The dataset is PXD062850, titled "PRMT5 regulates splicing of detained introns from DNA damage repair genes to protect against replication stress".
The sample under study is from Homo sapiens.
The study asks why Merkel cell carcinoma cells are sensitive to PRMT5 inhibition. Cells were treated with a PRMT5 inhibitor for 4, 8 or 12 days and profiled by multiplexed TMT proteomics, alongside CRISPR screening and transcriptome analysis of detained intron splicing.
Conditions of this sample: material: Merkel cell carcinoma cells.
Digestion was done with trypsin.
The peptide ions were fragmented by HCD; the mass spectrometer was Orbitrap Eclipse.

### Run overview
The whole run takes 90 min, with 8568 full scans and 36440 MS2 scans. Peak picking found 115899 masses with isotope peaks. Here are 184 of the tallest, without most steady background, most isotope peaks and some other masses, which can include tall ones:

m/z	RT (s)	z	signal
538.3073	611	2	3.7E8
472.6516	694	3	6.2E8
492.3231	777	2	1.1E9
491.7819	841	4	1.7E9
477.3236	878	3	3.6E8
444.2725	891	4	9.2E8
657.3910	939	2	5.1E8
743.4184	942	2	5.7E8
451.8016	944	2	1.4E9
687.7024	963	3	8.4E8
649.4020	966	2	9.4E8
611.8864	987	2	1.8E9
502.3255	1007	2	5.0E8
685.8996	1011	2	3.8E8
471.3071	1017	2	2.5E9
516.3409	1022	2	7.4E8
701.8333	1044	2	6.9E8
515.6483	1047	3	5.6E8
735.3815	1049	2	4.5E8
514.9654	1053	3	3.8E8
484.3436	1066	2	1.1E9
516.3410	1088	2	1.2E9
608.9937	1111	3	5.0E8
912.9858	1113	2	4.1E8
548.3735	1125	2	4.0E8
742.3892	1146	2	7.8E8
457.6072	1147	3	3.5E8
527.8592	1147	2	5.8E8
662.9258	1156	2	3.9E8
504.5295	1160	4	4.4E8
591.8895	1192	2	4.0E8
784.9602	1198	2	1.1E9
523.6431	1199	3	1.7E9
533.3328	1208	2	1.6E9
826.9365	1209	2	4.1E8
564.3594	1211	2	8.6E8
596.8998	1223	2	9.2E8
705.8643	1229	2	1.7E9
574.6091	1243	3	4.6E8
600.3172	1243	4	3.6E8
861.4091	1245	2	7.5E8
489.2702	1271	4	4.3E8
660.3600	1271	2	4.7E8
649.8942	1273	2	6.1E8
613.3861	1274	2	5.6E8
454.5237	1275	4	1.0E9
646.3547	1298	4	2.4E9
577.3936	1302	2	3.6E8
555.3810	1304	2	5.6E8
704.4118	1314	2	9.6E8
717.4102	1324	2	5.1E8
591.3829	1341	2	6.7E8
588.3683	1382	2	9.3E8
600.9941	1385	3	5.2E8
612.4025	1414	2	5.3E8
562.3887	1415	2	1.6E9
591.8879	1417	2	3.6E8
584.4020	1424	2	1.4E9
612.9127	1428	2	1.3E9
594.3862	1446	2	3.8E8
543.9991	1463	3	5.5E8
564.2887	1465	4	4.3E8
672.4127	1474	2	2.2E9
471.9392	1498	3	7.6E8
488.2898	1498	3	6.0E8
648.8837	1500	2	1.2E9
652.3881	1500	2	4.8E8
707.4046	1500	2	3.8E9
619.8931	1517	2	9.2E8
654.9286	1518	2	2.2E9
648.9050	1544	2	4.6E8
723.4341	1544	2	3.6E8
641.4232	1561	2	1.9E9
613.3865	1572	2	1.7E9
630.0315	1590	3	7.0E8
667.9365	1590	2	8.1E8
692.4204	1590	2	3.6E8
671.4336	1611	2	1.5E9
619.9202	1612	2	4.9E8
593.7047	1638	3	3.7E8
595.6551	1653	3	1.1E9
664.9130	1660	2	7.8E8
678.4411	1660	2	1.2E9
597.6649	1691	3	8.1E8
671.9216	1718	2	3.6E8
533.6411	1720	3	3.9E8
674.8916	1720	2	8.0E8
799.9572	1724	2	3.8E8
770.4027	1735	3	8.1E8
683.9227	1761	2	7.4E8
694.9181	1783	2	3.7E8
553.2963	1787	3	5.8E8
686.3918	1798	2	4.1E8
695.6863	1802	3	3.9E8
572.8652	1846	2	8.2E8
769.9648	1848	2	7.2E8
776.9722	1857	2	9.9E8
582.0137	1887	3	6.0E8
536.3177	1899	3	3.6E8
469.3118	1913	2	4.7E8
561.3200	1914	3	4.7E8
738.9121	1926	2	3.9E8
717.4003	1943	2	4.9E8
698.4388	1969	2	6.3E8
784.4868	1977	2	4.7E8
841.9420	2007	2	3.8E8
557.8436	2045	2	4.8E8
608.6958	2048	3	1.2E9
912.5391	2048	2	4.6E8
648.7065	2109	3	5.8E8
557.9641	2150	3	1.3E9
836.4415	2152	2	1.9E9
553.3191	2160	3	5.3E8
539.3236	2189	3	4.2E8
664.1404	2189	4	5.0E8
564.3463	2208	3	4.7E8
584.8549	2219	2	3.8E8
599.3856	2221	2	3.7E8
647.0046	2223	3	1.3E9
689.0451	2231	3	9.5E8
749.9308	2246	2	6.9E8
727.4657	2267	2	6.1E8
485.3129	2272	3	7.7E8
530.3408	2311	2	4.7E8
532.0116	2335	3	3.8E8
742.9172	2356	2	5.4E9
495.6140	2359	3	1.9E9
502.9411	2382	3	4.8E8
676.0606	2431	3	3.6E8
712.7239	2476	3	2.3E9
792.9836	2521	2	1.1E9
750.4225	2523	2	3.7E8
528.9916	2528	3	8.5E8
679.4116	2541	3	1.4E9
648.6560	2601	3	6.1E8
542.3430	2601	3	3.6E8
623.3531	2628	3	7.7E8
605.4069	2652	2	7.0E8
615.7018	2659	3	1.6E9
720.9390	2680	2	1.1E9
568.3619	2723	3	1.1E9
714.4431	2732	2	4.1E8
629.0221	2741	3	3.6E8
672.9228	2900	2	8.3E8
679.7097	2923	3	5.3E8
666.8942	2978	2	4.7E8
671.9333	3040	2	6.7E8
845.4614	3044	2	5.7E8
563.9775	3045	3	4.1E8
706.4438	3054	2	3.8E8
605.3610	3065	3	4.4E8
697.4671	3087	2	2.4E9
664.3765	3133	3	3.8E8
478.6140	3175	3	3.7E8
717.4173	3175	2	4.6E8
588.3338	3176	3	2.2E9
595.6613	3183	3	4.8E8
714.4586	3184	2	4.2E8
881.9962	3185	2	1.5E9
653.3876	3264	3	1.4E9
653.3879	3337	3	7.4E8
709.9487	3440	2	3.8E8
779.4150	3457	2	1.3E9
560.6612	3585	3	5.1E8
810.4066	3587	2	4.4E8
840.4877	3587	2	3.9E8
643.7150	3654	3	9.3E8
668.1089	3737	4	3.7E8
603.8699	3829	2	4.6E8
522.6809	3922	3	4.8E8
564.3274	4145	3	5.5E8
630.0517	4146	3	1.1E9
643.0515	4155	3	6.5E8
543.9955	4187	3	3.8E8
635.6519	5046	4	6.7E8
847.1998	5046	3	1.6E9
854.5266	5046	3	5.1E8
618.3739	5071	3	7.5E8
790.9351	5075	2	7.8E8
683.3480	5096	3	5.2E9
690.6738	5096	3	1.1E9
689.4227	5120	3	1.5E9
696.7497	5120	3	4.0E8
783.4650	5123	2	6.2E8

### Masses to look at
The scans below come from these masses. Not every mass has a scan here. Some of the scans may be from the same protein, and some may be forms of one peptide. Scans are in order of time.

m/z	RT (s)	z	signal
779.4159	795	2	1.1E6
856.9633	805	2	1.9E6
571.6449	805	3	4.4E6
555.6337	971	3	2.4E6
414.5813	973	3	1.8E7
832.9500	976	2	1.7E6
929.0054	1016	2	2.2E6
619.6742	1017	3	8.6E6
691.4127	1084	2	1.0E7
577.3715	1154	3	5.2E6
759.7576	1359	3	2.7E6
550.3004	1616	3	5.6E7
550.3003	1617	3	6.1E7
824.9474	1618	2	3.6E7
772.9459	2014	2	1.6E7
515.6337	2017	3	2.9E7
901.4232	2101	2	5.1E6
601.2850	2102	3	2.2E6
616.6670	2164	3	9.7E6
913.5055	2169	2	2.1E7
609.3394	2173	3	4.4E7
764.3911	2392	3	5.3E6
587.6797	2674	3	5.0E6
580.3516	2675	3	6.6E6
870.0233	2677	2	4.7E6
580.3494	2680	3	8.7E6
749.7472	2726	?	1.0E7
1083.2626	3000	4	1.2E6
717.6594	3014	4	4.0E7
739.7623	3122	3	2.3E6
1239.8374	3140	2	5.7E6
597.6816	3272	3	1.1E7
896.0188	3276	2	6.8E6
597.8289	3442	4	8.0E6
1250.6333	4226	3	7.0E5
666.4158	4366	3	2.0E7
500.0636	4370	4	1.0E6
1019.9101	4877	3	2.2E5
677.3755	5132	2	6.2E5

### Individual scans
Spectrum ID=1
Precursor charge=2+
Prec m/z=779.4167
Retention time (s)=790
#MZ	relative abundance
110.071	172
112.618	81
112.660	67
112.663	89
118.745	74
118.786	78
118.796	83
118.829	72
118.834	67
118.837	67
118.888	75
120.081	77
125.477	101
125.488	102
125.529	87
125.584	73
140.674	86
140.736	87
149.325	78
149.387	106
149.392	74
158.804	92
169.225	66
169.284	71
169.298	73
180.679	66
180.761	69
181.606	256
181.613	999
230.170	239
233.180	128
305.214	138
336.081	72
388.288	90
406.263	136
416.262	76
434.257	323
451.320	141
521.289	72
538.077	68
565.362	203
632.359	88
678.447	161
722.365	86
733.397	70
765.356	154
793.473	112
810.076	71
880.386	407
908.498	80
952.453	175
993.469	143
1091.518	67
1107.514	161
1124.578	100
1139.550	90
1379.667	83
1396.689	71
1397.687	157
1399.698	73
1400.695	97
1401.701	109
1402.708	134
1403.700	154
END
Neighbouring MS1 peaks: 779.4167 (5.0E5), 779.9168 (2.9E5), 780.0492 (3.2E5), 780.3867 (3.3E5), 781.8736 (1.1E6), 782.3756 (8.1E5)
Likeliest peptide: (tmtpro)-ESEDDLNK(tmtpro), very high
Fragment matches:
m/z 880.386: b5
m/z 434.257: b1
m/z 565.362: y2
m/z 1107.514: b7
m/z 678.447: y3
m/z 765.356: b4
m/z 993.469: b6
m/z 451.320: y1
m/z 305.214: cleaved tag
m/z 406.263: a1
m/z 793.473: y4
m/z 1124.578: y7
m/z 908.498: y5
m/z 521.289: b2

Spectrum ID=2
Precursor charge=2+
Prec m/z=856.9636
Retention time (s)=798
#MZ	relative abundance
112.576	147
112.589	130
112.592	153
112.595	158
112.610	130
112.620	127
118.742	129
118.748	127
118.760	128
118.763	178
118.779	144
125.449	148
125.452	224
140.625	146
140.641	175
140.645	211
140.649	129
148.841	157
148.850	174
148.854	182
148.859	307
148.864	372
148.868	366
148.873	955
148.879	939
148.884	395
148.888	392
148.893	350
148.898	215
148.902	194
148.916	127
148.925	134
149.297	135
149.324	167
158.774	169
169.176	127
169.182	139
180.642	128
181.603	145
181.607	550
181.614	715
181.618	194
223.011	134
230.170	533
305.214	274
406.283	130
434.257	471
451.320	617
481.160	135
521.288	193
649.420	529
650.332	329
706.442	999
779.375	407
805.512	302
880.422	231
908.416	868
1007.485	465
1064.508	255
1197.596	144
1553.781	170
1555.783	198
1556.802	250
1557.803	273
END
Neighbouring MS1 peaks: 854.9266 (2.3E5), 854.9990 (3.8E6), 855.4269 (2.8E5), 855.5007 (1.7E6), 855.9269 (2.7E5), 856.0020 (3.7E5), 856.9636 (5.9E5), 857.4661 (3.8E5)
Likeliest peptide: (tmtpro)-ESEEEVGPTK(tmtpro), very high
Fragment matches:
m/z 706.442: y4
m/z 908.416: b5
m/z 451.320: y1
m/z 649.420: y3
m/z 434.257: b1
m/z 1007.485: b6
m/z 779.375: b4
m/z 650.332: b3
m/z 805.512: y5
m/z 305.214: cleaved tag
m/z 1064.508: b7
m/z 880.422: a5
m/z 521.288: b2

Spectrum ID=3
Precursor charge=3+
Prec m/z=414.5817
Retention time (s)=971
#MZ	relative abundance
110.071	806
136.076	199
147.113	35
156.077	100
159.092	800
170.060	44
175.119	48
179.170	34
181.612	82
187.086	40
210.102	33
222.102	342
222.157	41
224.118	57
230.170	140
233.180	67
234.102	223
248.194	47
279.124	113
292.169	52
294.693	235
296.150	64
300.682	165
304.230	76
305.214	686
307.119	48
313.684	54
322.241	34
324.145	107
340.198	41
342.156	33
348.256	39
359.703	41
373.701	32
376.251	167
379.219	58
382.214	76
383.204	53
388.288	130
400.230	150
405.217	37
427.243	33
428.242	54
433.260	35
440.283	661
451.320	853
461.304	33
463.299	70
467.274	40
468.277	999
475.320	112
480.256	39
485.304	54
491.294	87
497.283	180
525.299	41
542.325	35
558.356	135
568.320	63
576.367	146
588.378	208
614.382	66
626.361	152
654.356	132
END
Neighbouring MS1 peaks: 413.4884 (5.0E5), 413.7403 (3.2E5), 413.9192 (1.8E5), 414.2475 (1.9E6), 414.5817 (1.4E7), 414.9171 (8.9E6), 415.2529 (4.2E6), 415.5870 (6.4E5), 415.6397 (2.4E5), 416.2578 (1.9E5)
Likeliest peptide: unknown

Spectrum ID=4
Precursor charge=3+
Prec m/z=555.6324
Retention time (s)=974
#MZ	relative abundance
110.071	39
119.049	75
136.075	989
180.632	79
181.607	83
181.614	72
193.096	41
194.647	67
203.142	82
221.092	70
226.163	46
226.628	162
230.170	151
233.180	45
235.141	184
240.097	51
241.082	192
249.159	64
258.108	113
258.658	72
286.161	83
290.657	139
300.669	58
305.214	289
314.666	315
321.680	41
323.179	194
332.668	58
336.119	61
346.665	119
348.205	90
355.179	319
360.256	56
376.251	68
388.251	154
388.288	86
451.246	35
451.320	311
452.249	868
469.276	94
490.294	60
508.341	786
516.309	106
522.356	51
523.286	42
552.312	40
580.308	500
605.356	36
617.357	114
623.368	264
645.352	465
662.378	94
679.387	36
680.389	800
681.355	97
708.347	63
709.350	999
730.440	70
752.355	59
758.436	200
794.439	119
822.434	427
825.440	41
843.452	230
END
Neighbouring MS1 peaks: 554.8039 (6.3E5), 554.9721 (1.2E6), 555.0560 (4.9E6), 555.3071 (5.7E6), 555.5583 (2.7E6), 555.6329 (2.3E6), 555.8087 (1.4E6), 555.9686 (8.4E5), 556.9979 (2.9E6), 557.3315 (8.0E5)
Likeliest peptide: (tmtpro)-M(ox)QELYGDGK(tmtpro), very high
Fragment matches:
m/z 709.350: b3
m/z 136.075: imm(Y)
m/z 452.249: b1
m/z 680.389: y4
m/z 508.341: y2
m/z 580.308: b2
m/z 645.352: b3-CH4SO
m/z 822.434: b4
m/z 451.320: y1
m/z 305.214: cleaved tag
m/z 623.368: y3
m/z 843.452: y5
m/z 758.436: b4-CH4SO
m/z 794.439: a4
m/z 258.108: QE internal
m/z 516.309: b2-CH4SO
m/z 681.355: a3
m/z 662.378: y4-H2O
m/z 221.092: YG internal
m/z 336.119: YGD internal
m/z 240.097: QE-H2O internal
m/z 226.163: y1 2+
m/z 193.096: YG-CO internal
m/z 825.440: y5-H2O
m/z 552.312: a2
m/z 605.356: y3-H2O

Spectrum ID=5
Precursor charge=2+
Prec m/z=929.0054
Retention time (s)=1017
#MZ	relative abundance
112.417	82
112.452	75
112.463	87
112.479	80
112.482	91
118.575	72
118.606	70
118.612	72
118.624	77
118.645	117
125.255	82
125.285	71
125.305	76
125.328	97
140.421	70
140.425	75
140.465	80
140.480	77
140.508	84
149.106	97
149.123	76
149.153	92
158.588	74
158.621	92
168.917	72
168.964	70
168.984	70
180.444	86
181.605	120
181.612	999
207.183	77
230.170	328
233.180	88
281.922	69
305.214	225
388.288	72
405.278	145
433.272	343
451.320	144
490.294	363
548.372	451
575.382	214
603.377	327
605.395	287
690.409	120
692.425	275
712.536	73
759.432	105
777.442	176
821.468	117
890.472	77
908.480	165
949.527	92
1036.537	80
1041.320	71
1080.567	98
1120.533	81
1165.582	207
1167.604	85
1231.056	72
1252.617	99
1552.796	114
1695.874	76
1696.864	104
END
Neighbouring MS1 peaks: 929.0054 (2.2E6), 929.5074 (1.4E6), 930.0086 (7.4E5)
Likeliest peptide: (tmtpro)-QGISSMQESGPK(tmtpro), very high
Fragment matches:
m/z 548.372: y2
m/z 490.294: b2
m/z 433.272: b1
m/z 603.377: b3
m/z 605.395: y3
m/z 692.425: y4
m/z 305.214: cleaved tag
m/z 575.382: a3
m/z 1165.582: b8
m/z 777.442: b5
m/z 908.480: b6
m/z 405.278: a1
m/z 451.320: y1
m/z 690.409: b4
m/z 821.468: y5
m/z 759.432: b5-H2O
m/z 1252.617: b9
m/z 1080.567: y7
m/z 949.527: y6
m/z 1167.604: y8
m/z 1036.537: b7
m/z 890.472: b6-H2O

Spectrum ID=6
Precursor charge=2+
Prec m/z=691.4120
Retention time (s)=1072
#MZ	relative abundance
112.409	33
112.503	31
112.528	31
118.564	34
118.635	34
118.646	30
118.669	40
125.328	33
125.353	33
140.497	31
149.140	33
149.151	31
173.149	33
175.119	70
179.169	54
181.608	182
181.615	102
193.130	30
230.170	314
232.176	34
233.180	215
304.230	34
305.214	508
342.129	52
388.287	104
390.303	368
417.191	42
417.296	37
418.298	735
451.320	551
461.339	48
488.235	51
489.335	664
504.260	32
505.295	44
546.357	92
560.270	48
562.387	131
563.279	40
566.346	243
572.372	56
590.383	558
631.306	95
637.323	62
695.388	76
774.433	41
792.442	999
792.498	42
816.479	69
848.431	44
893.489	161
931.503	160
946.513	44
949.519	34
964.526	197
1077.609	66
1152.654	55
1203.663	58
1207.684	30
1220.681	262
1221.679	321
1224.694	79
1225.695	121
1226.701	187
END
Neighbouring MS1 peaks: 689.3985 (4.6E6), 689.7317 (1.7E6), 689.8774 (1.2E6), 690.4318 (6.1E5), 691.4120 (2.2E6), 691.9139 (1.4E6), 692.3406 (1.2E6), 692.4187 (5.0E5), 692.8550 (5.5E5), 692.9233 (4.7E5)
Likeliest peptide: (tmtpro)-LATPEDK(tmtpro), very high
Fragment matches:
m/z 792.442: y4
m/z 418.298: b1
m/z 489.335: b2
m/z 590.383: b3
m/z 451.320: y1
m/z 305.214: cleaved tag
m/z 390.303: a1
m/z 566.346: y2
m/z 964.526: y6
m/z 893.489: y5
m/z 931.503: b6
m/z 562.387: a3
m/z 695.388: y3
m/z 816.479: b5
m/z 572.372: b3-H2O
m/z 342.129: PED internal
m/z 461.339: a2
m/z 946.513: y6-H2O
m/z 774.433: y4-H2O

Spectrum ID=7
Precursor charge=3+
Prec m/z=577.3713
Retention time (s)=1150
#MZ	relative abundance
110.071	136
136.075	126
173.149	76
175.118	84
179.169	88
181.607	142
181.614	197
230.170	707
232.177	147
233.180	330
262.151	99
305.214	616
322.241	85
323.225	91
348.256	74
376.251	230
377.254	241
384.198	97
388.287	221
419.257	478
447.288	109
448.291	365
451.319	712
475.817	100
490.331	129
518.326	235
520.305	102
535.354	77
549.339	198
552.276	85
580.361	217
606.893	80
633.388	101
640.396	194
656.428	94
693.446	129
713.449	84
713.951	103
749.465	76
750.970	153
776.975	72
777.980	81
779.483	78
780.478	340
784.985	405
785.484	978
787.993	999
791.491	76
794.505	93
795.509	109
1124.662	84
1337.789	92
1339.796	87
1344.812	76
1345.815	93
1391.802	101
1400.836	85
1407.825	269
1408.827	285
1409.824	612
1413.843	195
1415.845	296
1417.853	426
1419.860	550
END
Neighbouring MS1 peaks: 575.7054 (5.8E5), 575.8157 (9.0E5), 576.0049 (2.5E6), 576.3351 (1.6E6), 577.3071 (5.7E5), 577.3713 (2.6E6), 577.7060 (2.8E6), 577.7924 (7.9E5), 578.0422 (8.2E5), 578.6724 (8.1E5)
Likeliest peptide: (tmtpro)-NVK(tmtpro)SLEK(tmtpro), very high
Fragment matches:
m/z 451.319: y1
m/z 305.214: cleaved tag
m/z 419.257: b1
m/z 780.478: y4
m/z 518.326: b2
m/z 580.361: y2
m/z 640.396: b6 2+
m/z 693.446: y3
m/z 490.331: a2
m/z 475.817: b3 2+
m/z 656.428: y6 2+
m/z 606.893: y5 2+

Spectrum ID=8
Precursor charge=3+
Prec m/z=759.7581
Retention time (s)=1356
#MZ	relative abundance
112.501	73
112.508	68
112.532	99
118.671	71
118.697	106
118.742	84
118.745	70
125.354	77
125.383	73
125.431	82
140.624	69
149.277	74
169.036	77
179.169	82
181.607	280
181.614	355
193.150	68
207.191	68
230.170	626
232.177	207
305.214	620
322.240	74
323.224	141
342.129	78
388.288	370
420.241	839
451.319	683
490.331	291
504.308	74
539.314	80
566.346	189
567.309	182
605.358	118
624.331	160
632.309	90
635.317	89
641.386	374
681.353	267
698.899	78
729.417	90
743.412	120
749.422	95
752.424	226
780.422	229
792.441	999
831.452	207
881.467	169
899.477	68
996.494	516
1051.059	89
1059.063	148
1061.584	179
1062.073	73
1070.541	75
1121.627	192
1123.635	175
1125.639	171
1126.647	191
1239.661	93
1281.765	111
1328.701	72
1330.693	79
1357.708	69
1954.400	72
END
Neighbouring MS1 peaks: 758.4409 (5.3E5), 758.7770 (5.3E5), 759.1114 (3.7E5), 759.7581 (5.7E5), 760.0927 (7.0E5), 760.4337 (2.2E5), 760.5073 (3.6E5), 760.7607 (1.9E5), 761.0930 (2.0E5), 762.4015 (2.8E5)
Likeliest peptide: (tmtpro)-DFGGVTN(deam)GK(tmtpro)PEDK(tmtpro), very high
Fragment matches:
m/z 792.441: y4
m/z 420.241: b1
m/z 451.319: y1
m/z 305.214: cleaved tag
m/z 996.494: b7
m/z 641.386: y6 2+
m/z 490.331: GK(tmtpro) internal
m/z 681.353: b4
m/z 780.422: b5
m/z 752.424: a5
m/z 566.346: y2
m/z 567.309: b2
m/z 881.467: b6
m/z 624.331: b3
m/z 743.412: b9 2+
m/z 605.358: N(deam)GK(tmtpro) internal
m/z 1281.765: y6
m/z 749.422: y8 2+
m/z 539.314: a2
m/z 342.129: PED internal
m/z 698.899: y7 2+

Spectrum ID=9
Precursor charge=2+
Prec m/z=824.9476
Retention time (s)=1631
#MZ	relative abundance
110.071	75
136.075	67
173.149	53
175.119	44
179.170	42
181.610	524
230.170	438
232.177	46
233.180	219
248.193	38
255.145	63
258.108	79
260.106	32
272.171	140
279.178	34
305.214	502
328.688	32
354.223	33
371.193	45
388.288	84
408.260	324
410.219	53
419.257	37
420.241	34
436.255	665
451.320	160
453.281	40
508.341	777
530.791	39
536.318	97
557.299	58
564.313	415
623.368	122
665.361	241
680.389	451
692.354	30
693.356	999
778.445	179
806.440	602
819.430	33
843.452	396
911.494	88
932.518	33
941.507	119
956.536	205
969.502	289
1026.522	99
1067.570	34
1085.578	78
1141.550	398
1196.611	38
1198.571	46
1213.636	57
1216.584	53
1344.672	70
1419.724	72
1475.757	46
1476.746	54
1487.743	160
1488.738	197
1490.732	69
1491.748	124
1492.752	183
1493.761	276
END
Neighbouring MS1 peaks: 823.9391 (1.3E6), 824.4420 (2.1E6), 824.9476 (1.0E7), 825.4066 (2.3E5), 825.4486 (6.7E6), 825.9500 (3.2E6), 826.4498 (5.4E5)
Relative to scan 4, this peptide measures about 15.99 Da lighter. The peaks in common include that scan's y1, y2, y3, y4 and y5. Moved by the same mass: scan 4's b1 to 436.255, b2 to 564.313, b3 to 693.356, b4 to 806.440.
Likeliest peptide: (tmtpro)-MQELYGDGK(tmtpro), very high
Fragment matches:
m/z 693.356: b3
m/z 508.341: y2
m/z 436.255: b1
m/z 806.440: b4
m/z 305.214: cleaved tag
m/z 680.389: y4
m/z 564.313: b2
m/z 1141.550: b7
m/z 843.452: y5
m/z 408.260: a1
m/z 969.502: b5
m/z 665.361: a3
m/z 956.536: y6
m/z 778.445: a4
m/z 451.320: y1
m/z 623.368: y3
m/z 941.507: a5
m/z 1026.522: b6
m/z 536.318: a2
m/z 258.108: QE internal
m/z 1085.578: y7
m/z 136.075: imm(Y)
m/z 1213.636: y8
m/z 1198.571: b8
m/z 371.193: QEL internal
m/z 1196.611: y8-NH3
m/z 1067.570: y7-H2O

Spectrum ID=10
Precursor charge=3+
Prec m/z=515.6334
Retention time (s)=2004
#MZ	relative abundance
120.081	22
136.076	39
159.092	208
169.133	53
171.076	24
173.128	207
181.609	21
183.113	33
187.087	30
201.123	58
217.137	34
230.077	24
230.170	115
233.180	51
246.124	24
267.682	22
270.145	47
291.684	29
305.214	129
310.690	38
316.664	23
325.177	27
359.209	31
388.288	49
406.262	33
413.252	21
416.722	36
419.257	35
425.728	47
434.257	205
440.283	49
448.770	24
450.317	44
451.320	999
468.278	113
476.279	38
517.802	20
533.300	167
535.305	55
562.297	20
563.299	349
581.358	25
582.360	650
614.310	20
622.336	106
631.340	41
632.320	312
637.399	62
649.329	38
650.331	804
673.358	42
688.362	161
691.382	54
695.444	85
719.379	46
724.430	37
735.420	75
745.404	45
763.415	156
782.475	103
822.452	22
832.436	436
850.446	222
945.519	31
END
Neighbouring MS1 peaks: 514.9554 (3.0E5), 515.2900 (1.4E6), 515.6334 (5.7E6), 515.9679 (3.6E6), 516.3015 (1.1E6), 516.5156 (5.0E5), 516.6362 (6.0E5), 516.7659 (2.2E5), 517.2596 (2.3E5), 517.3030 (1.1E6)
Likeliest peptide: (tmtpro)-EESISLMK(tmtpro), very high
Fragment matches:
m/z 451.320: y1
m/z 650.331: b3
m/z 582.360: y2
m/z 832.436: b5-H2O
m/z 563.299: b2
m/z 632.320: b3-H2O
m/z 850.446: b5
m/z 173.128: SI-CO internal
m/z 434.257: b1
m/z 763.415: b4
m/z 305.214: cleaved tag
m/z 622.336: a3
m/z 782.475: y4
m/z 695.444: y3
m/z 735.420: a4
m/z 201.123: SI internal
m/z 535.305: a2
m/z 745.404: b4-H2O
m/z 406.262: a1
m/z 183.113: SI-H2O internal
m/z 945.519: b6-H2O
m/z 291.684: y2 2+
m/z 822.452: a5

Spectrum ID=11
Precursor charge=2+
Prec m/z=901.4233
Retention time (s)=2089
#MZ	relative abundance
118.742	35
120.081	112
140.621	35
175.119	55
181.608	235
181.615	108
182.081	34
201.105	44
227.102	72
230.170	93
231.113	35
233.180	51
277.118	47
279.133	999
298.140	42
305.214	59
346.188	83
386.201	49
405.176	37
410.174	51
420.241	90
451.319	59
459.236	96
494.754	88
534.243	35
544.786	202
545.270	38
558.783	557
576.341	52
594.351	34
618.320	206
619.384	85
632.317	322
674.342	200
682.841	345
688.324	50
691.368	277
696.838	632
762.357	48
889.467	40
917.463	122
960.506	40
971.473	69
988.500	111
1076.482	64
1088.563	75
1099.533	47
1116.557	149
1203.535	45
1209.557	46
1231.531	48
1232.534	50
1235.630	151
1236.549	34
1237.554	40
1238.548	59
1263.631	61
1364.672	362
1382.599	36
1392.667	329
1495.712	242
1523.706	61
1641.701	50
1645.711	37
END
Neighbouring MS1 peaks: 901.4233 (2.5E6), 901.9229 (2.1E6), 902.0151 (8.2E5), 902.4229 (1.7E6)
Likeliest peptide: (tmtpro)-DRDPEAQFEMPY, very high
Fragment matches:
m/z 279.133: y2
m/z 696.838: b9 2+
m/z 558.783: b7 2+
m/z 1364.672: a9
m/z 1392.667: b9
m/z 632.317: b8 2+
m/z 691.368: b3
m/z 1495.712: a10
m/z 674.342: b3-NH3
m/z 1235.630: a8
m/z 1116.557: b7
m/z 917.463: b5
m/z 120.081: imm(F)
m/z 988.500: b6
m/z 420.241: b1
m/z 494.754: b6 2+
m/z 1088.563: a7
m/z 227.102: PE internal
m/z 971.473: b6-NH3
m/z 1263.631: b8
m/z 1523.706: b10
m/z 305.214: cleaved tag
m/z 576.341: b2
m/z 410.174: y3
m/z 688.324: b9-NH3 2+
m/z 762.357: b10 2+
m/z 1099.533: b7-NH3
m/z 277.118: FE internal
m/z 298.140: PEA internal
m/z 889.467: a5
m/z 960.506: a6
m/z 405.176: QFE internal
m/z 1382.599: y11
m/z 182.081: y1

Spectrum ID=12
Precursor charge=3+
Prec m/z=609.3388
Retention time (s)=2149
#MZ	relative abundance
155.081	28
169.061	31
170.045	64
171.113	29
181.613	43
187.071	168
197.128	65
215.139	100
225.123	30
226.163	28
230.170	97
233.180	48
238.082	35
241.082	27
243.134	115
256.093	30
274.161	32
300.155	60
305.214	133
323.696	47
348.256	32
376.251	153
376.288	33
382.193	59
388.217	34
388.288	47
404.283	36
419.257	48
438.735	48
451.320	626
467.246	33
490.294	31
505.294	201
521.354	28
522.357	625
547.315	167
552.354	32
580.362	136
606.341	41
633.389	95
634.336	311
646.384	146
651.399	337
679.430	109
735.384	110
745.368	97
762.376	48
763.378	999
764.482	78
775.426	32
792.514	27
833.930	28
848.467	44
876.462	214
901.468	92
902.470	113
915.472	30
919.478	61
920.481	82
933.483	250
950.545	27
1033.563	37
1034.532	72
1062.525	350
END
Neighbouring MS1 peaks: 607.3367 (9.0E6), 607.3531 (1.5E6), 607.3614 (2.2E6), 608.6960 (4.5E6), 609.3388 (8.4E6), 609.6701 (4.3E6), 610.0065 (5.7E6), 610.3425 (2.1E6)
Likeliest peptide: (tmtpro)-AEEELGELEAK(tmtpro), very high
Fragment matches:
m/z 763.378: b4
m/z 451.320: y1
m/z 522.357: y2
m/z 1062.525: b7
m/z 651.399: y3
m/z 634.336: b3
m/z 933.483: b6
m/z 876.462: b5
m/z 505.294: b2
m/z 187.071: GE internal
m/z 376.251: b1
m/z 305.214: cleaved tag
m/z 243.134: EL internal
m/z 735.384: a4
m/z 215.139: EL-CO internal
m/z 745.368: b4-H2O
m/z 633.389: y3-H2O
m/z 764.482: y4
m/z 1034.532: a7
m/z 300.155: ELG internal
m/z 848.467: a5
m/z 606.341: a3
m/z 348.256: a1
m/z 169.061: GE-H2O internal
m/z 225.123: EL-H2O internal
m/z 915.472: b6-H2O
m/z 171.113: LG internal
m/z 226.163: y1 2+
m/z 950.545: y6
Probable co-eluting peptide: (tmtpro)-NAGVEGSLIVEK(tmtpro) (3+), giving b2 490.294, b3 547.315, y2 580.362, b4 646.384, y3 679.430, b5 775.426, y4 792.514, b7 919.478

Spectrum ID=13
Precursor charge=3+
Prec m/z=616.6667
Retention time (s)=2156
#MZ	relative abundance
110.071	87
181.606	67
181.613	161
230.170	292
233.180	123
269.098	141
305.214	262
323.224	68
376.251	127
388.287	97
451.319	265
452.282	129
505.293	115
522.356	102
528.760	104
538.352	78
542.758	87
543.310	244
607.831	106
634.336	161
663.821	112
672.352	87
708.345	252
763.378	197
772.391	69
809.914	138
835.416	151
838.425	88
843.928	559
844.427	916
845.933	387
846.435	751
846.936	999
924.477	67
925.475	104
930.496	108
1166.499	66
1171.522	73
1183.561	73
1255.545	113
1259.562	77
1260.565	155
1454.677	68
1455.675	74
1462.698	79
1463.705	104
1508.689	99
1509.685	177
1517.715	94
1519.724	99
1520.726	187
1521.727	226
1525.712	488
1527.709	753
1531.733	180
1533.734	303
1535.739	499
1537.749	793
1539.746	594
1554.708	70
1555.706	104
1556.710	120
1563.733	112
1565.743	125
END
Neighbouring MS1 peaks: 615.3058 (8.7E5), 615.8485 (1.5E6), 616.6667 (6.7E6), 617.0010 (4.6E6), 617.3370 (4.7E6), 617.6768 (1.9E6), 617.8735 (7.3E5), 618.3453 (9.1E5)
Likeliest peptide: (tmtpro)-AEEELGELEAK(tmtpro) and a sodium ion in place of a proton (+21.982 Da), position not fixed by the fragments, low
Fragment matches:
m/z 451.319: y1
m/z 305.214: cleaved tag
m/z 543.310: y7 2+
m/z 763.378: b4
m/z 634.336: b3
m/z 376.251: b1
m/z 505.293: b2
m/z 607.831: y8 2+
m/z 522.356: y2
m/z 672.352: y9 2+

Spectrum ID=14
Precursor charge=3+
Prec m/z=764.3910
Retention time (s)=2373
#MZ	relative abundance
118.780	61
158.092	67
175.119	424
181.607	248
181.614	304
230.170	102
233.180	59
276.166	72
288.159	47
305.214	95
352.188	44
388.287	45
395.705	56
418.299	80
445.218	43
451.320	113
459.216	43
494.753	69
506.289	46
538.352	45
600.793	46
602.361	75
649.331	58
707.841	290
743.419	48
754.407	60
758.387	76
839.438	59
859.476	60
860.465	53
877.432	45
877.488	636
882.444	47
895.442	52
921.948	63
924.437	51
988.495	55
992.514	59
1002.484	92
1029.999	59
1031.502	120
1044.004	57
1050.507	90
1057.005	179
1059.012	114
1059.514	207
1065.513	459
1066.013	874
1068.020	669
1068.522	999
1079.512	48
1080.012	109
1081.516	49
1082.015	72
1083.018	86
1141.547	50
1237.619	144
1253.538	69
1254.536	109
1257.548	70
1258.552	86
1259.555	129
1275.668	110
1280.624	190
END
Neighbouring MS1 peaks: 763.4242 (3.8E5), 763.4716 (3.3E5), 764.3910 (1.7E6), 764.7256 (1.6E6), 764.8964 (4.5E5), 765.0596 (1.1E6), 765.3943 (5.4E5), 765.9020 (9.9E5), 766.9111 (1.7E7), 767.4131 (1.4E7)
Likeliest peptide: (tmtpro)-GSGSQSSVPSVDQFTGVGIR, carrying a sodium ion in place of a proton (+21.982 Da) at an undetermined site, low
Fragment matches:
m/z 877.488: y8
m/z 175.119: y1
m/z 1280.624: y12-NH3
m/z 305.214: cleaved tag
m/z 758.387: precursor-H2O 3+
m/z 602.361: y6
m/z 158.092: y1-NH3
m/z 921.948: y18 2+
m/z 859.476: y8-H2O
m/z 649.331: y12 2+
m/z 860.465: y8-NH3
m/z 895.442: b7
m/z 506.289: b3
m/z 877.432: b7-H2O

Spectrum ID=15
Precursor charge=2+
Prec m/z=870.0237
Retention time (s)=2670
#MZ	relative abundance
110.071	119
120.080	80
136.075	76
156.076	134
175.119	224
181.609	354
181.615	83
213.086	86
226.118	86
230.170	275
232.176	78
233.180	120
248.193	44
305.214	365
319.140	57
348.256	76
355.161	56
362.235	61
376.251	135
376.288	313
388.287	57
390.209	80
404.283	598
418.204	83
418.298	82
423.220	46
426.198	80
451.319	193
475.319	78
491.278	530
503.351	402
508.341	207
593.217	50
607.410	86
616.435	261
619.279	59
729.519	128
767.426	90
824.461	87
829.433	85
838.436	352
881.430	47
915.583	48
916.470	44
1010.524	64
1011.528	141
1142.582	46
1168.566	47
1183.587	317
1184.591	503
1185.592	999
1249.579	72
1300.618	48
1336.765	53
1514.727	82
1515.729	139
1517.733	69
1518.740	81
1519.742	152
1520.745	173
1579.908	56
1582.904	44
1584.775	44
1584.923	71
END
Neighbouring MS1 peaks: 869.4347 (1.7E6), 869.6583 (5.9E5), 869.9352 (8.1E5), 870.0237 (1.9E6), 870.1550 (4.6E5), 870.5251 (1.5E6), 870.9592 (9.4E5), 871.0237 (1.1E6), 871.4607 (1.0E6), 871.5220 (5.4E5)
Likeliest peptide: (tmtpro)-VVLLGEGC(cam)VGK(tmtpro), very high
Fragment matches:
m/z 404.283: b1
m/z 503.351: b2
m/z 305.214: cleaved tag
m/z 376.288: a1
m/z 616.435: b3
m/z 508.341: y2
m/z 451.319: y1
m/z 729.519: b4
m/z 824.461: y5
m/z 607.410: y3
m/z 1010.524: y7
m/z 915.583: b6

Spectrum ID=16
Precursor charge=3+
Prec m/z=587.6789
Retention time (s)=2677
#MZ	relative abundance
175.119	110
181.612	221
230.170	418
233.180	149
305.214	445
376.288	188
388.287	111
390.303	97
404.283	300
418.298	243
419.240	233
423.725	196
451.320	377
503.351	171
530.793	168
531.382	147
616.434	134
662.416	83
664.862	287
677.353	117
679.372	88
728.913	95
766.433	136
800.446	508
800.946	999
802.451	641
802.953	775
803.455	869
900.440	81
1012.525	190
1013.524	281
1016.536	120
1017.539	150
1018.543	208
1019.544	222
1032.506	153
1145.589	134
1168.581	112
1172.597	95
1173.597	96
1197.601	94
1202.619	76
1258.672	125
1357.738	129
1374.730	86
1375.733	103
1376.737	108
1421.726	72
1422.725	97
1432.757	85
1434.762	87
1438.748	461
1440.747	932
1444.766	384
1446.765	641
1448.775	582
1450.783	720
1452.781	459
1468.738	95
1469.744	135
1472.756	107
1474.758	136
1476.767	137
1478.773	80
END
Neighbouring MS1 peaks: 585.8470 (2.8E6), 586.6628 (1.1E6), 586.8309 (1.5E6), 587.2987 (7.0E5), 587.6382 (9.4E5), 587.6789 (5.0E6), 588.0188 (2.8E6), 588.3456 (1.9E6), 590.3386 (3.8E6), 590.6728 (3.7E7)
Likeliest peptide: (tmtpro)-VVLLGEGC(cam)VGK(tmtpro) with a sodium ion in place of a proton (+21.982 Da) (unlocalised), low
Fragment matches:
m/z 305.214: cleaved tag
m/z 451.320: y1
m/z 404.283: b1
m/z 376.288: a1
m/z 503.351: b2
m/z 1032.506: y7
m/z 616.434: b3
m/z 1145.589: y8
m/z 1357.738: y10
m/z 1258.672: y9
m/z 679.372: y10 2+

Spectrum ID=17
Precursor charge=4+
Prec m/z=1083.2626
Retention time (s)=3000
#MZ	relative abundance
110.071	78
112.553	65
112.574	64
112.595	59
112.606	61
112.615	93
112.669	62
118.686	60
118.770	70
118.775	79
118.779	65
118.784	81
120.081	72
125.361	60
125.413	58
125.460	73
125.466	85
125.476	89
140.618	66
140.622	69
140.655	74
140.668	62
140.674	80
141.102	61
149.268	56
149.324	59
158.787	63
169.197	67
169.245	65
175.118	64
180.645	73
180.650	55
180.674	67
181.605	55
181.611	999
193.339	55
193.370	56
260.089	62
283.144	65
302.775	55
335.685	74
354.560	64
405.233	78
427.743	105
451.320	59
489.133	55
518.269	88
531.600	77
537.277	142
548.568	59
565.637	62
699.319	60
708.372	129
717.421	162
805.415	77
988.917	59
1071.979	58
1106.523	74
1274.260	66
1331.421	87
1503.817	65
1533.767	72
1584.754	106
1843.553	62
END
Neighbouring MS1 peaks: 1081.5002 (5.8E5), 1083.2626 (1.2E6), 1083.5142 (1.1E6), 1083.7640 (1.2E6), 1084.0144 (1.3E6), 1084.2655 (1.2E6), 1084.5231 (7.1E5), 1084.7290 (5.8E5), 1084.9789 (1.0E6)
Likeliest peptide: (tmtpro)-GINQHVQNGYHGIVMNNFEC(cam)EPAFYTC(cam)VEVTAGNR, low
Fragment matches:
m/z 717.421: b4
m/z 537.277: b12 3+
m/z 708.372: b10 2+
m/z 1584.754: y14
m/z 427.743: b5 2+
m/z 518.269: y5
m/z 110.071: imm(H)
m/z 805.415: b12 2+
m/z 1106.523: y10
m/z 120.081: imm(F)
m/z 175.118: y1

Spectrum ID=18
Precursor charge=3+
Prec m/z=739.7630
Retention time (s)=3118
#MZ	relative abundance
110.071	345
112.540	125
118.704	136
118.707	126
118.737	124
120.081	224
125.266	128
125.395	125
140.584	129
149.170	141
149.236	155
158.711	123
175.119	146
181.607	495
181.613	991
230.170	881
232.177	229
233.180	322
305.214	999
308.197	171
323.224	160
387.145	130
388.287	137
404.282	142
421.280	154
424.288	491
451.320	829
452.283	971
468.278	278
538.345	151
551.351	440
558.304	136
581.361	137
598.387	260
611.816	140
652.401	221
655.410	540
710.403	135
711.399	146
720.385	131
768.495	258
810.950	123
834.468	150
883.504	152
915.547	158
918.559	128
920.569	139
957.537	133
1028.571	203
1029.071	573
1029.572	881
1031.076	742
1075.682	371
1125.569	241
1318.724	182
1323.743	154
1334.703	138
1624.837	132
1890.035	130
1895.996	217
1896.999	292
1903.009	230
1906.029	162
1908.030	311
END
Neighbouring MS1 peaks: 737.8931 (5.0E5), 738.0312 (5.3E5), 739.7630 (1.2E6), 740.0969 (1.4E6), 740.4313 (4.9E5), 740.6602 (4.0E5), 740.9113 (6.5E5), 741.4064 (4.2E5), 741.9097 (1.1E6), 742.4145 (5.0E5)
Likeliest peptide: (tmtpro)-FVTSC(cam)SRPPLLGFK(tmtpro), very high
Fragment matches:
m/z 305.214: cleaved tag
m/z 452.283: b1
m/z 451.320: y1
m/z 655.410: y3
m/z 424.288: a1
m/z 551.351: b2
m/z 1075.682: y7
m/z 598.387: y2
m/z 768.495: y4
m/z 1125.569: b7-NH3
m/z 120.081: imm(F)
m/z 652.401: b3
m/z 308.197: PPL internal
m/z 421.280: PPLL internal
m/z 883.504: y13 2+
m/z 538.345: y7 2+
m/z 611.816: b8-NH3 2+
m/z 581.361: y2-NH3

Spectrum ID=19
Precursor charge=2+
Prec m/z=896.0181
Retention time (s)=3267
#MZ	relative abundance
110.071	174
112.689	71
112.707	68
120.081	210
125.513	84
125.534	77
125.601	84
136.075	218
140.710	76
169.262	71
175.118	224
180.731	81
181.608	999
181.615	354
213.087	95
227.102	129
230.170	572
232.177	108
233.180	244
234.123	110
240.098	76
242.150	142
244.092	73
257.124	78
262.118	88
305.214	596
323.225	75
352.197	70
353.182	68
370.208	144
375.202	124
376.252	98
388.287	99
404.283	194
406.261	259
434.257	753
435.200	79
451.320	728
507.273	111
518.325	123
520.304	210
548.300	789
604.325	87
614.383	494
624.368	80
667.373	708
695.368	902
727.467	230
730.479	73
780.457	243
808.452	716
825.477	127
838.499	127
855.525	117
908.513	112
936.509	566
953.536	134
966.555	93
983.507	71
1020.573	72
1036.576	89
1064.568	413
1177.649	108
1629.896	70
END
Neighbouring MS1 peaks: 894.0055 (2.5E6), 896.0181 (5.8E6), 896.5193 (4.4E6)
Likeliest peptide: (tmtpro)-ENFLQQLYK(tmtpro), very high
Fragment matches:
m/z 695.368: b3
m/z 548.300: b2
m/z 434.257: b1
m/z 451.320: y1
m/z 808.452: b4
m/z 667.373: a3
m/z 305.214: cleaved tag
m/z 936.509: b5
m/z 614.383: y2
m/z 1064.568: b6
m/z 406.261: a1
m/z 780.457: a4
m/z 727.467: y3
m/z 136.075: imm(Y)
m/z 120.081: imm(F)
m/z 520.304: a2
m/z 370.208: LQQ internal
m/z 242.150: LQ internal
m/z 838.499: y4-NH3
m/z 375.202: NFL internal
m/z 855.525: y4
m/z 908.513: a5
m/z 234.123: NF-CO internal
m/z 1177.649: b7
m/z 966.555: y5-NH3
m/z 1036.576: a6
m/z 262.118: NF internal
m/z 257.124: QQ internal

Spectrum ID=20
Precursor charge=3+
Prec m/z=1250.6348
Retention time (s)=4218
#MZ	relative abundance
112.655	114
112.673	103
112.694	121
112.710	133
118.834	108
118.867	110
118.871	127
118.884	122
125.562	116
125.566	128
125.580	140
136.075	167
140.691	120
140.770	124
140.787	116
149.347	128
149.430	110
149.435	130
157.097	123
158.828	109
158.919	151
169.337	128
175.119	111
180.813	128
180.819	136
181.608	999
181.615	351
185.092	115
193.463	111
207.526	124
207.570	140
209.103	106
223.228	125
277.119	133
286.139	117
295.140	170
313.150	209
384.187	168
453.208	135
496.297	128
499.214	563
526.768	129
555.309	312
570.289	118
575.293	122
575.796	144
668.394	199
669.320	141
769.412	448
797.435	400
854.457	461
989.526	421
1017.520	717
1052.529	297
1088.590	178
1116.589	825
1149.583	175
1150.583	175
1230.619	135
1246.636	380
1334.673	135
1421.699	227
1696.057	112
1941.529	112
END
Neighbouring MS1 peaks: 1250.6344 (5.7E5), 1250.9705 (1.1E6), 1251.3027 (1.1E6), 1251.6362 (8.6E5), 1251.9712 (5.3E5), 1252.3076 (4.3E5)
Likeliest peptide: (tmtpro)-SYIEGYVPSQADVAVFEAVSSPPPADLC(cam)HALR, high
Fragment matches:
m/z 1116.589: b7
m/z 1017.520: b6
m/z 499.214: PSQAD internal
m/z 854.457: b5
m/z 769.412: y6
m/z 989.526: a6
m/z 797.435: b4
m/z 1246.636: y11
m/z 555.309: b2
m/z 1052.529: y9
m/z 313.150: PSQ internal
m/z 668.394: b3
m/z 1088.590: a7
m/z 1150.583: y10 isotope
m/z 1149.583: y10
m/z 295.140: PSQ-H2O internal
m/z 384.187: PSQA internal
m/z 136.075: imm(Y)
m/z 575.796: y10 2+ isotope
m/z 526.768: y9 2+
m/z 496.297: y4
m/z 575.293: y10 2+
m/z 286.139: ADV internal
m/z 175.119: y1

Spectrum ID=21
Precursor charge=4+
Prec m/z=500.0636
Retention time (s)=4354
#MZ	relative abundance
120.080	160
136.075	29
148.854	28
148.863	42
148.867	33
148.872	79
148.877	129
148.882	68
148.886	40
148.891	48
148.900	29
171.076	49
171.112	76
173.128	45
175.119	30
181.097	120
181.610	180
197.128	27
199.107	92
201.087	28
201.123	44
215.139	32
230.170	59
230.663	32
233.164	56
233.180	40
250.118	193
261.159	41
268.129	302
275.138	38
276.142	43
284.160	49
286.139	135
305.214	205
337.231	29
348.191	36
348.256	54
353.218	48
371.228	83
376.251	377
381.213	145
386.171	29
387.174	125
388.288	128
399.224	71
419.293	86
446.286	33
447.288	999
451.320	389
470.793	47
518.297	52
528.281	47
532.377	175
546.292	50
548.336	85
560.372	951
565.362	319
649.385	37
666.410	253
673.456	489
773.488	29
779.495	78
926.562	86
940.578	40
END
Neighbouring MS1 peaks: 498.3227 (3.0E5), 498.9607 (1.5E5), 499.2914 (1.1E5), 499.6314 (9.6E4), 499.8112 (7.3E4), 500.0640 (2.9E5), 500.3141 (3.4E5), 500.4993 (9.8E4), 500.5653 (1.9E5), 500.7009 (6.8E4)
Likeliest peptide: (tmtpro)-AAILPTSIFLTNK(tmtpro), very high
Fragment matches:
m/z 447.288: b2
m/z 560.372: b3
m/z 673.456: b4
m/z 451.320: y1
m/z 376.251: b1
m/z 565.362: y2
m/z 268.129: PTS-H2O internal
m/z 666.410: y3
m/z 305.214: cleaved tag
m/z 532.377: a3
m/z 120.080: imm(F)
m/z 286.139: PTS internal
m/z 181.097: PT-H2O internal
m/z 199.107: PT internal
m/z 926.562: y5
m/z 419.293: a2
m/z 548.336: y2-NH3
m/z 779.495: y4
m/z 171.112: PT-CO internal
m/z 399.224: LPTS internal
m/z 233.164: IF-CO internal
m/z 348.256: a1
m/z 546.292: PTSIF internal
m/z 173.128: SI-CO internal
m/z 201.123: SI internal
m/z 261.159: IF internal
m/z 940.578: b7-H2O
m/z 649.385: y3-NH3
m/z 348.191: SIF internal
m/z 215.139: LT internal
m/z 197.128: LT-H2O internal

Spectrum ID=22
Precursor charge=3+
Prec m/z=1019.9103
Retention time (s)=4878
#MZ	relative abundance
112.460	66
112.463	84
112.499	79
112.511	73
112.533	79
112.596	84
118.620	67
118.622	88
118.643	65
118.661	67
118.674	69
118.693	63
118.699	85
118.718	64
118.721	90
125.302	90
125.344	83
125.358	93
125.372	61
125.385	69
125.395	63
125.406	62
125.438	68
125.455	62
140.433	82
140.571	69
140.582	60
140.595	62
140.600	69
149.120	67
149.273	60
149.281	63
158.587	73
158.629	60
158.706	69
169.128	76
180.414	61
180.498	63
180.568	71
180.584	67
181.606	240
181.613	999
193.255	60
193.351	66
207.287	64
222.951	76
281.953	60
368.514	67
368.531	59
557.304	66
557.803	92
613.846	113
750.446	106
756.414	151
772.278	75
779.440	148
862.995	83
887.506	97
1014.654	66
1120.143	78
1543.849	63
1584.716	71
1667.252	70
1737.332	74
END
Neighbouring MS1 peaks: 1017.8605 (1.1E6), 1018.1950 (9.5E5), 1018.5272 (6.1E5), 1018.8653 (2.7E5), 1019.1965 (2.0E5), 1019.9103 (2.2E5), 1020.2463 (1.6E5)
Likeliest peptide: (tmtpro)-FALNHPELVEGLVLINVDPC(cam)AK(tmtpro) via the M+1 peak, moderate
Fragment matches:
m/z 756.414: b11 2+
m/z 779.440: y4
m/z 613.846: b8 2+
m/z 750.446: b4
m/z 887.506: b5
m/z 557.803: b7 2+ isotope
m/z 557.304: b7 2+

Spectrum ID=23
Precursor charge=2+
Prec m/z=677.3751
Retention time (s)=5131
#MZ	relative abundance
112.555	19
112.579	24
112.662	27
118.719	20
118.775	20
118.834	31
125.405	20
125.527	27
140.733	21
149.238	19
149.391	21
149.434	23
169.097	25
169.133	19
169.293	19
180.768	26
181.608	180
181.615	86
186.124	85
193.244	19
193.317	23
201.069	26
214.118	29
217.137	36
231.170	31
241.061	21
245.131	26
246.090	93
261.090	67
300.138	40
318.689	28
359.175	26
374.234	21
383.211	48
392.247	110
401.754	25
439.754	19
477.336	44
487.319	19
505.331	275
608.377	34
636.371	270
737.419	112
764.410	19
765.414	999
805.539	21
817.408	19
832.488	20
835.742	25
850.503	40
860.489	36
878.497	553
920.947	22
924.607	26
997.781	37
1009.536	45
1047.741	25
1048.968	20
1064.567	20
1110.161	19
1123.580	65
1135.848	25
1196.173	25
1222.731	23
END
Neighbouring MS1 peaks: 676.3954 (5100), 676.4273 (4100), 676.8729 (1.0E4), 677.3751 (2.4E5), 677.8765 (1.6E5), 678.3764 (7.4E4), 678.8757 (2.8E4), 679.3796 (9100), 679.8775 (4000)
Likeliest peptide: (tmtpro)-SIMELMNVL, very high
Fragment matches:
m/z 765.414: b4
m/z 878.497: b5
m/z 505.331: b2
m/z 636.371: b3
m/z 737.419: a4
m/z 392.247: b1
m/z 246.090: MN internal
m/z 186.124: NV-CO internal
m/z 261.090: ME internal
m/z 1123.580: b7
m/z 1009.536: b6
m/z 477.336: a2
m/z 850.503: a5
m/z 860.489: b5-H2O
m/z 217.137: IM-CO internal
m/z 608.377: a3
m/z 231.170: y2
m/z 214.118: NV internal
m/z 245.131: IM internal
m/z 359.175: LMN internal
m/z 487.319: b2-H2O

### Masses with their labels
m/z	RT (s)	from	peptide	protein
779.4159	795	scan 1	(tmtpro)-ESEDDLNK(tmtpro)	HTATSF1
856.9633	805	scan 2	(tmtpro)-ESEEEVGPTK(tmtpro)	HTATSF1
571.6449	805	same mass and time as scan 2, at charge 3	(tmtpro)-ESEEEVGPTK(tmtpro)	HTATSF1
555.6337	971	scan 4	(tmtpro)-M(ox)QELYGDGK(tmtpro)	HTATSF1
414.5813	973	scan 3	unassigned	-
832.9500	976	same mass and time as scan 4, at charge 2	(tmtpro)-M(ox)QELYGDGK(tmtpro)	HTATSF1
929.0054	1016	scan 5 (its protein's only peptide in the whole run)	(tmtpro)-QGISSMQESGPK(tmtpro)	GTF2E2 (rests on one peptide)
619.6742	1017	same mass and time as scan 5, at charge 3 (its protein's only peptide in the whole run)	(tmtpro)-QGISSMQESGPK(tmtpro)	GTF2E2 (rests on one peptide)
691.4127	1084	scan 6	(tmtpro)-LATPEDK(tmtpro)	SEPTIN5 (or a close relative)
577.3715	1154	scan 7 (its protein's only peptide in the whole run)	(tmtpro)-NVK(tmtpro)SLEK(tmtpro)	RPS20 (rests on one peptide)
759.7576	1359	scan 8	(tmtpro)-DFGGVTN(deam)GK(tmtpro)PEDK(tmtpro)	ACAD9
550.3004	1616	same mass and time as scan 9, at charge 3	(tmtpro)-MQELYGDGK(tmtpro)	HTATSF1
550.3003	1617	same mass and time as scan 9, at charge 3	(tmtpro)-MQELYGDGK(tmtpro)	HTATSF1
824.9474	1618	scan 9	(tmtpro)-MQELYGDGK(tmtpro)	HTATSF1
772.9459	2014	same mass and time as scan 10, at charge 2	(tmtpro)-EESISLMK(tmtpro)	SMC3
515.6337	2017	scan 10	(tmtpro)-EESISLMK(tmtpro)	SMC3
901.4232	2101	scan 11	(tmtpro)-DRDPEAQFEMPY	PRMT5
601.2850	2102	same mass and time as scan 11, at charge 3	(tmtpro)-DRDPEAQFEMPY	PRMT5
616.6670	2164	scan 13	(tmtpro)-AEEELGELEAK(tmtpro) plus a sodium ion in place of a proton (+21.982 Da), site not determined (only a guess)	SMC3, if the peptide is right
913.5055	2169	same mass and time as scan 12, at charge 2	(tmtpro)-AEEELGELEAK(tmtpro)	SMC3
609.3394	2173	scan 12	(tmtpro)-AEEELGELEAK(tmtpro)	SMC3
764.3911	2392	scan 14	(tmtpro)-GSGSQSSVPSVDQFTGVGIR, carrying a sodium ion in place of a proton (+21.982 Da) at an undetermined site (only a guess)	SMC3, if the peptide is right
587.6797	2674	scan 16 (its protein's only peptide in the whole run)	(tmtpro)-VVLLGEGC(cam)VGK(tmtpro) with a sodium ion in place of a proton (+21.982 Da); the site is not settled (only a guess)	RAB21, if the peptide is right (rests on one peptide)
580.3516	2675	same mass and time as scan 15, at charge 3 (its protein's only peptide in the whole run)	(tmtpro)-VVLLGEGC(cam)VGK(tmtpro)	RAB21 (rests on one peptide)
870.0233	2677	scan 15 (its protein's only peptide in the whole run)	(tmtpro)-VVLLGEGC(cam)VGK(tmtpro)	RAB21 (rests on one peptide)
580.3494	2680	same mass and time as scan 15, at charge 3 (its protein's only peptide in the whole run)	(tmtpro)-VVLLGEGC(cam)VGK(tmtpro)	RAB21 (rests on one peptide)
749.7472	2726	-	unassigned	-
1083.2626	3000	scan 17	(tmtpro)-GINQHVQNGYHGIVMNNFEC(cam)EPAFYTC(cam)VEVTAGNR (uncertain)	SMC3, if the peptide is right
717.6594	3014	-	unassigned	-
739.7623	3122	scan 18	(tmtpro)-FVTSC(cam)SRPPLLGFK(tmtpro)	UBE3C
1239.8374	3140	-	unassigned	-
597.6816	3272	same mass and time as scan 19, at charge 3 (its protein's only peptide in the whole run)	(tmtpro)-ENFLQQLYK(tmtpro)	ARID4B (rests on one peptide)
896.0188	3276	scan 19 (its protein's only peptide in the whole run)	(tmtpro)-ENFLQQLYK(tmtpro)	ARID4B (rests on one peptide)
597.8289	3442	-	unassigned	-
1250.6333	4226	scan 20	(tmtpro)-SYIEGYVPSQADVAVFEAVSSPPPADLC(cam)HALR	EEF1B2
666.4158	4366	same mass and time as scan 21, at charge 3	(tmtpro)-AAILPTSIFLTNK(tmtpro)	PRMT5
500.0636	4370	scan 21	(tmtpro)-AAILPTSIFLTNK(tmtpro)	PRMT5
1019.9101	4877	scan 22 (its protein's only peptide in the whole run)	(tmtpro)-FALNHPELVEGLVLINVDPC(cam)AK(tmtpro) via the M+1 peak (uncertain)	NDRG3, if the peptide is right (rests on one peptide)
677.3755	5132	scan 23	(tmtpro)-SIMELMNVL	SMC3

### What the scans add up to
- Scans 1, 2, 4 and 9: 3 peptides of 17S U2 SnRNP complex component HTATSF1 (HTATSF1, O43719). These scans cover residues 18-26 and 520-537 of its 755 residues.
- Scans 10, 12 and 23: 3 peptides of Structural maintenance of chromosomes protein 3 (SMC3, Q9UQE7). These scans cover residues 173-180, 685-695 and 1013-1021 of its 1217 residues. Scans 13, 14 and 17 may belong here too.
- Scans 11 and 21: 2 peptides of Protein arginine N-methyltransferase 5 (PRMT5, O14744). These scans cover residues 228-240 and 491-502 of its 637 residues.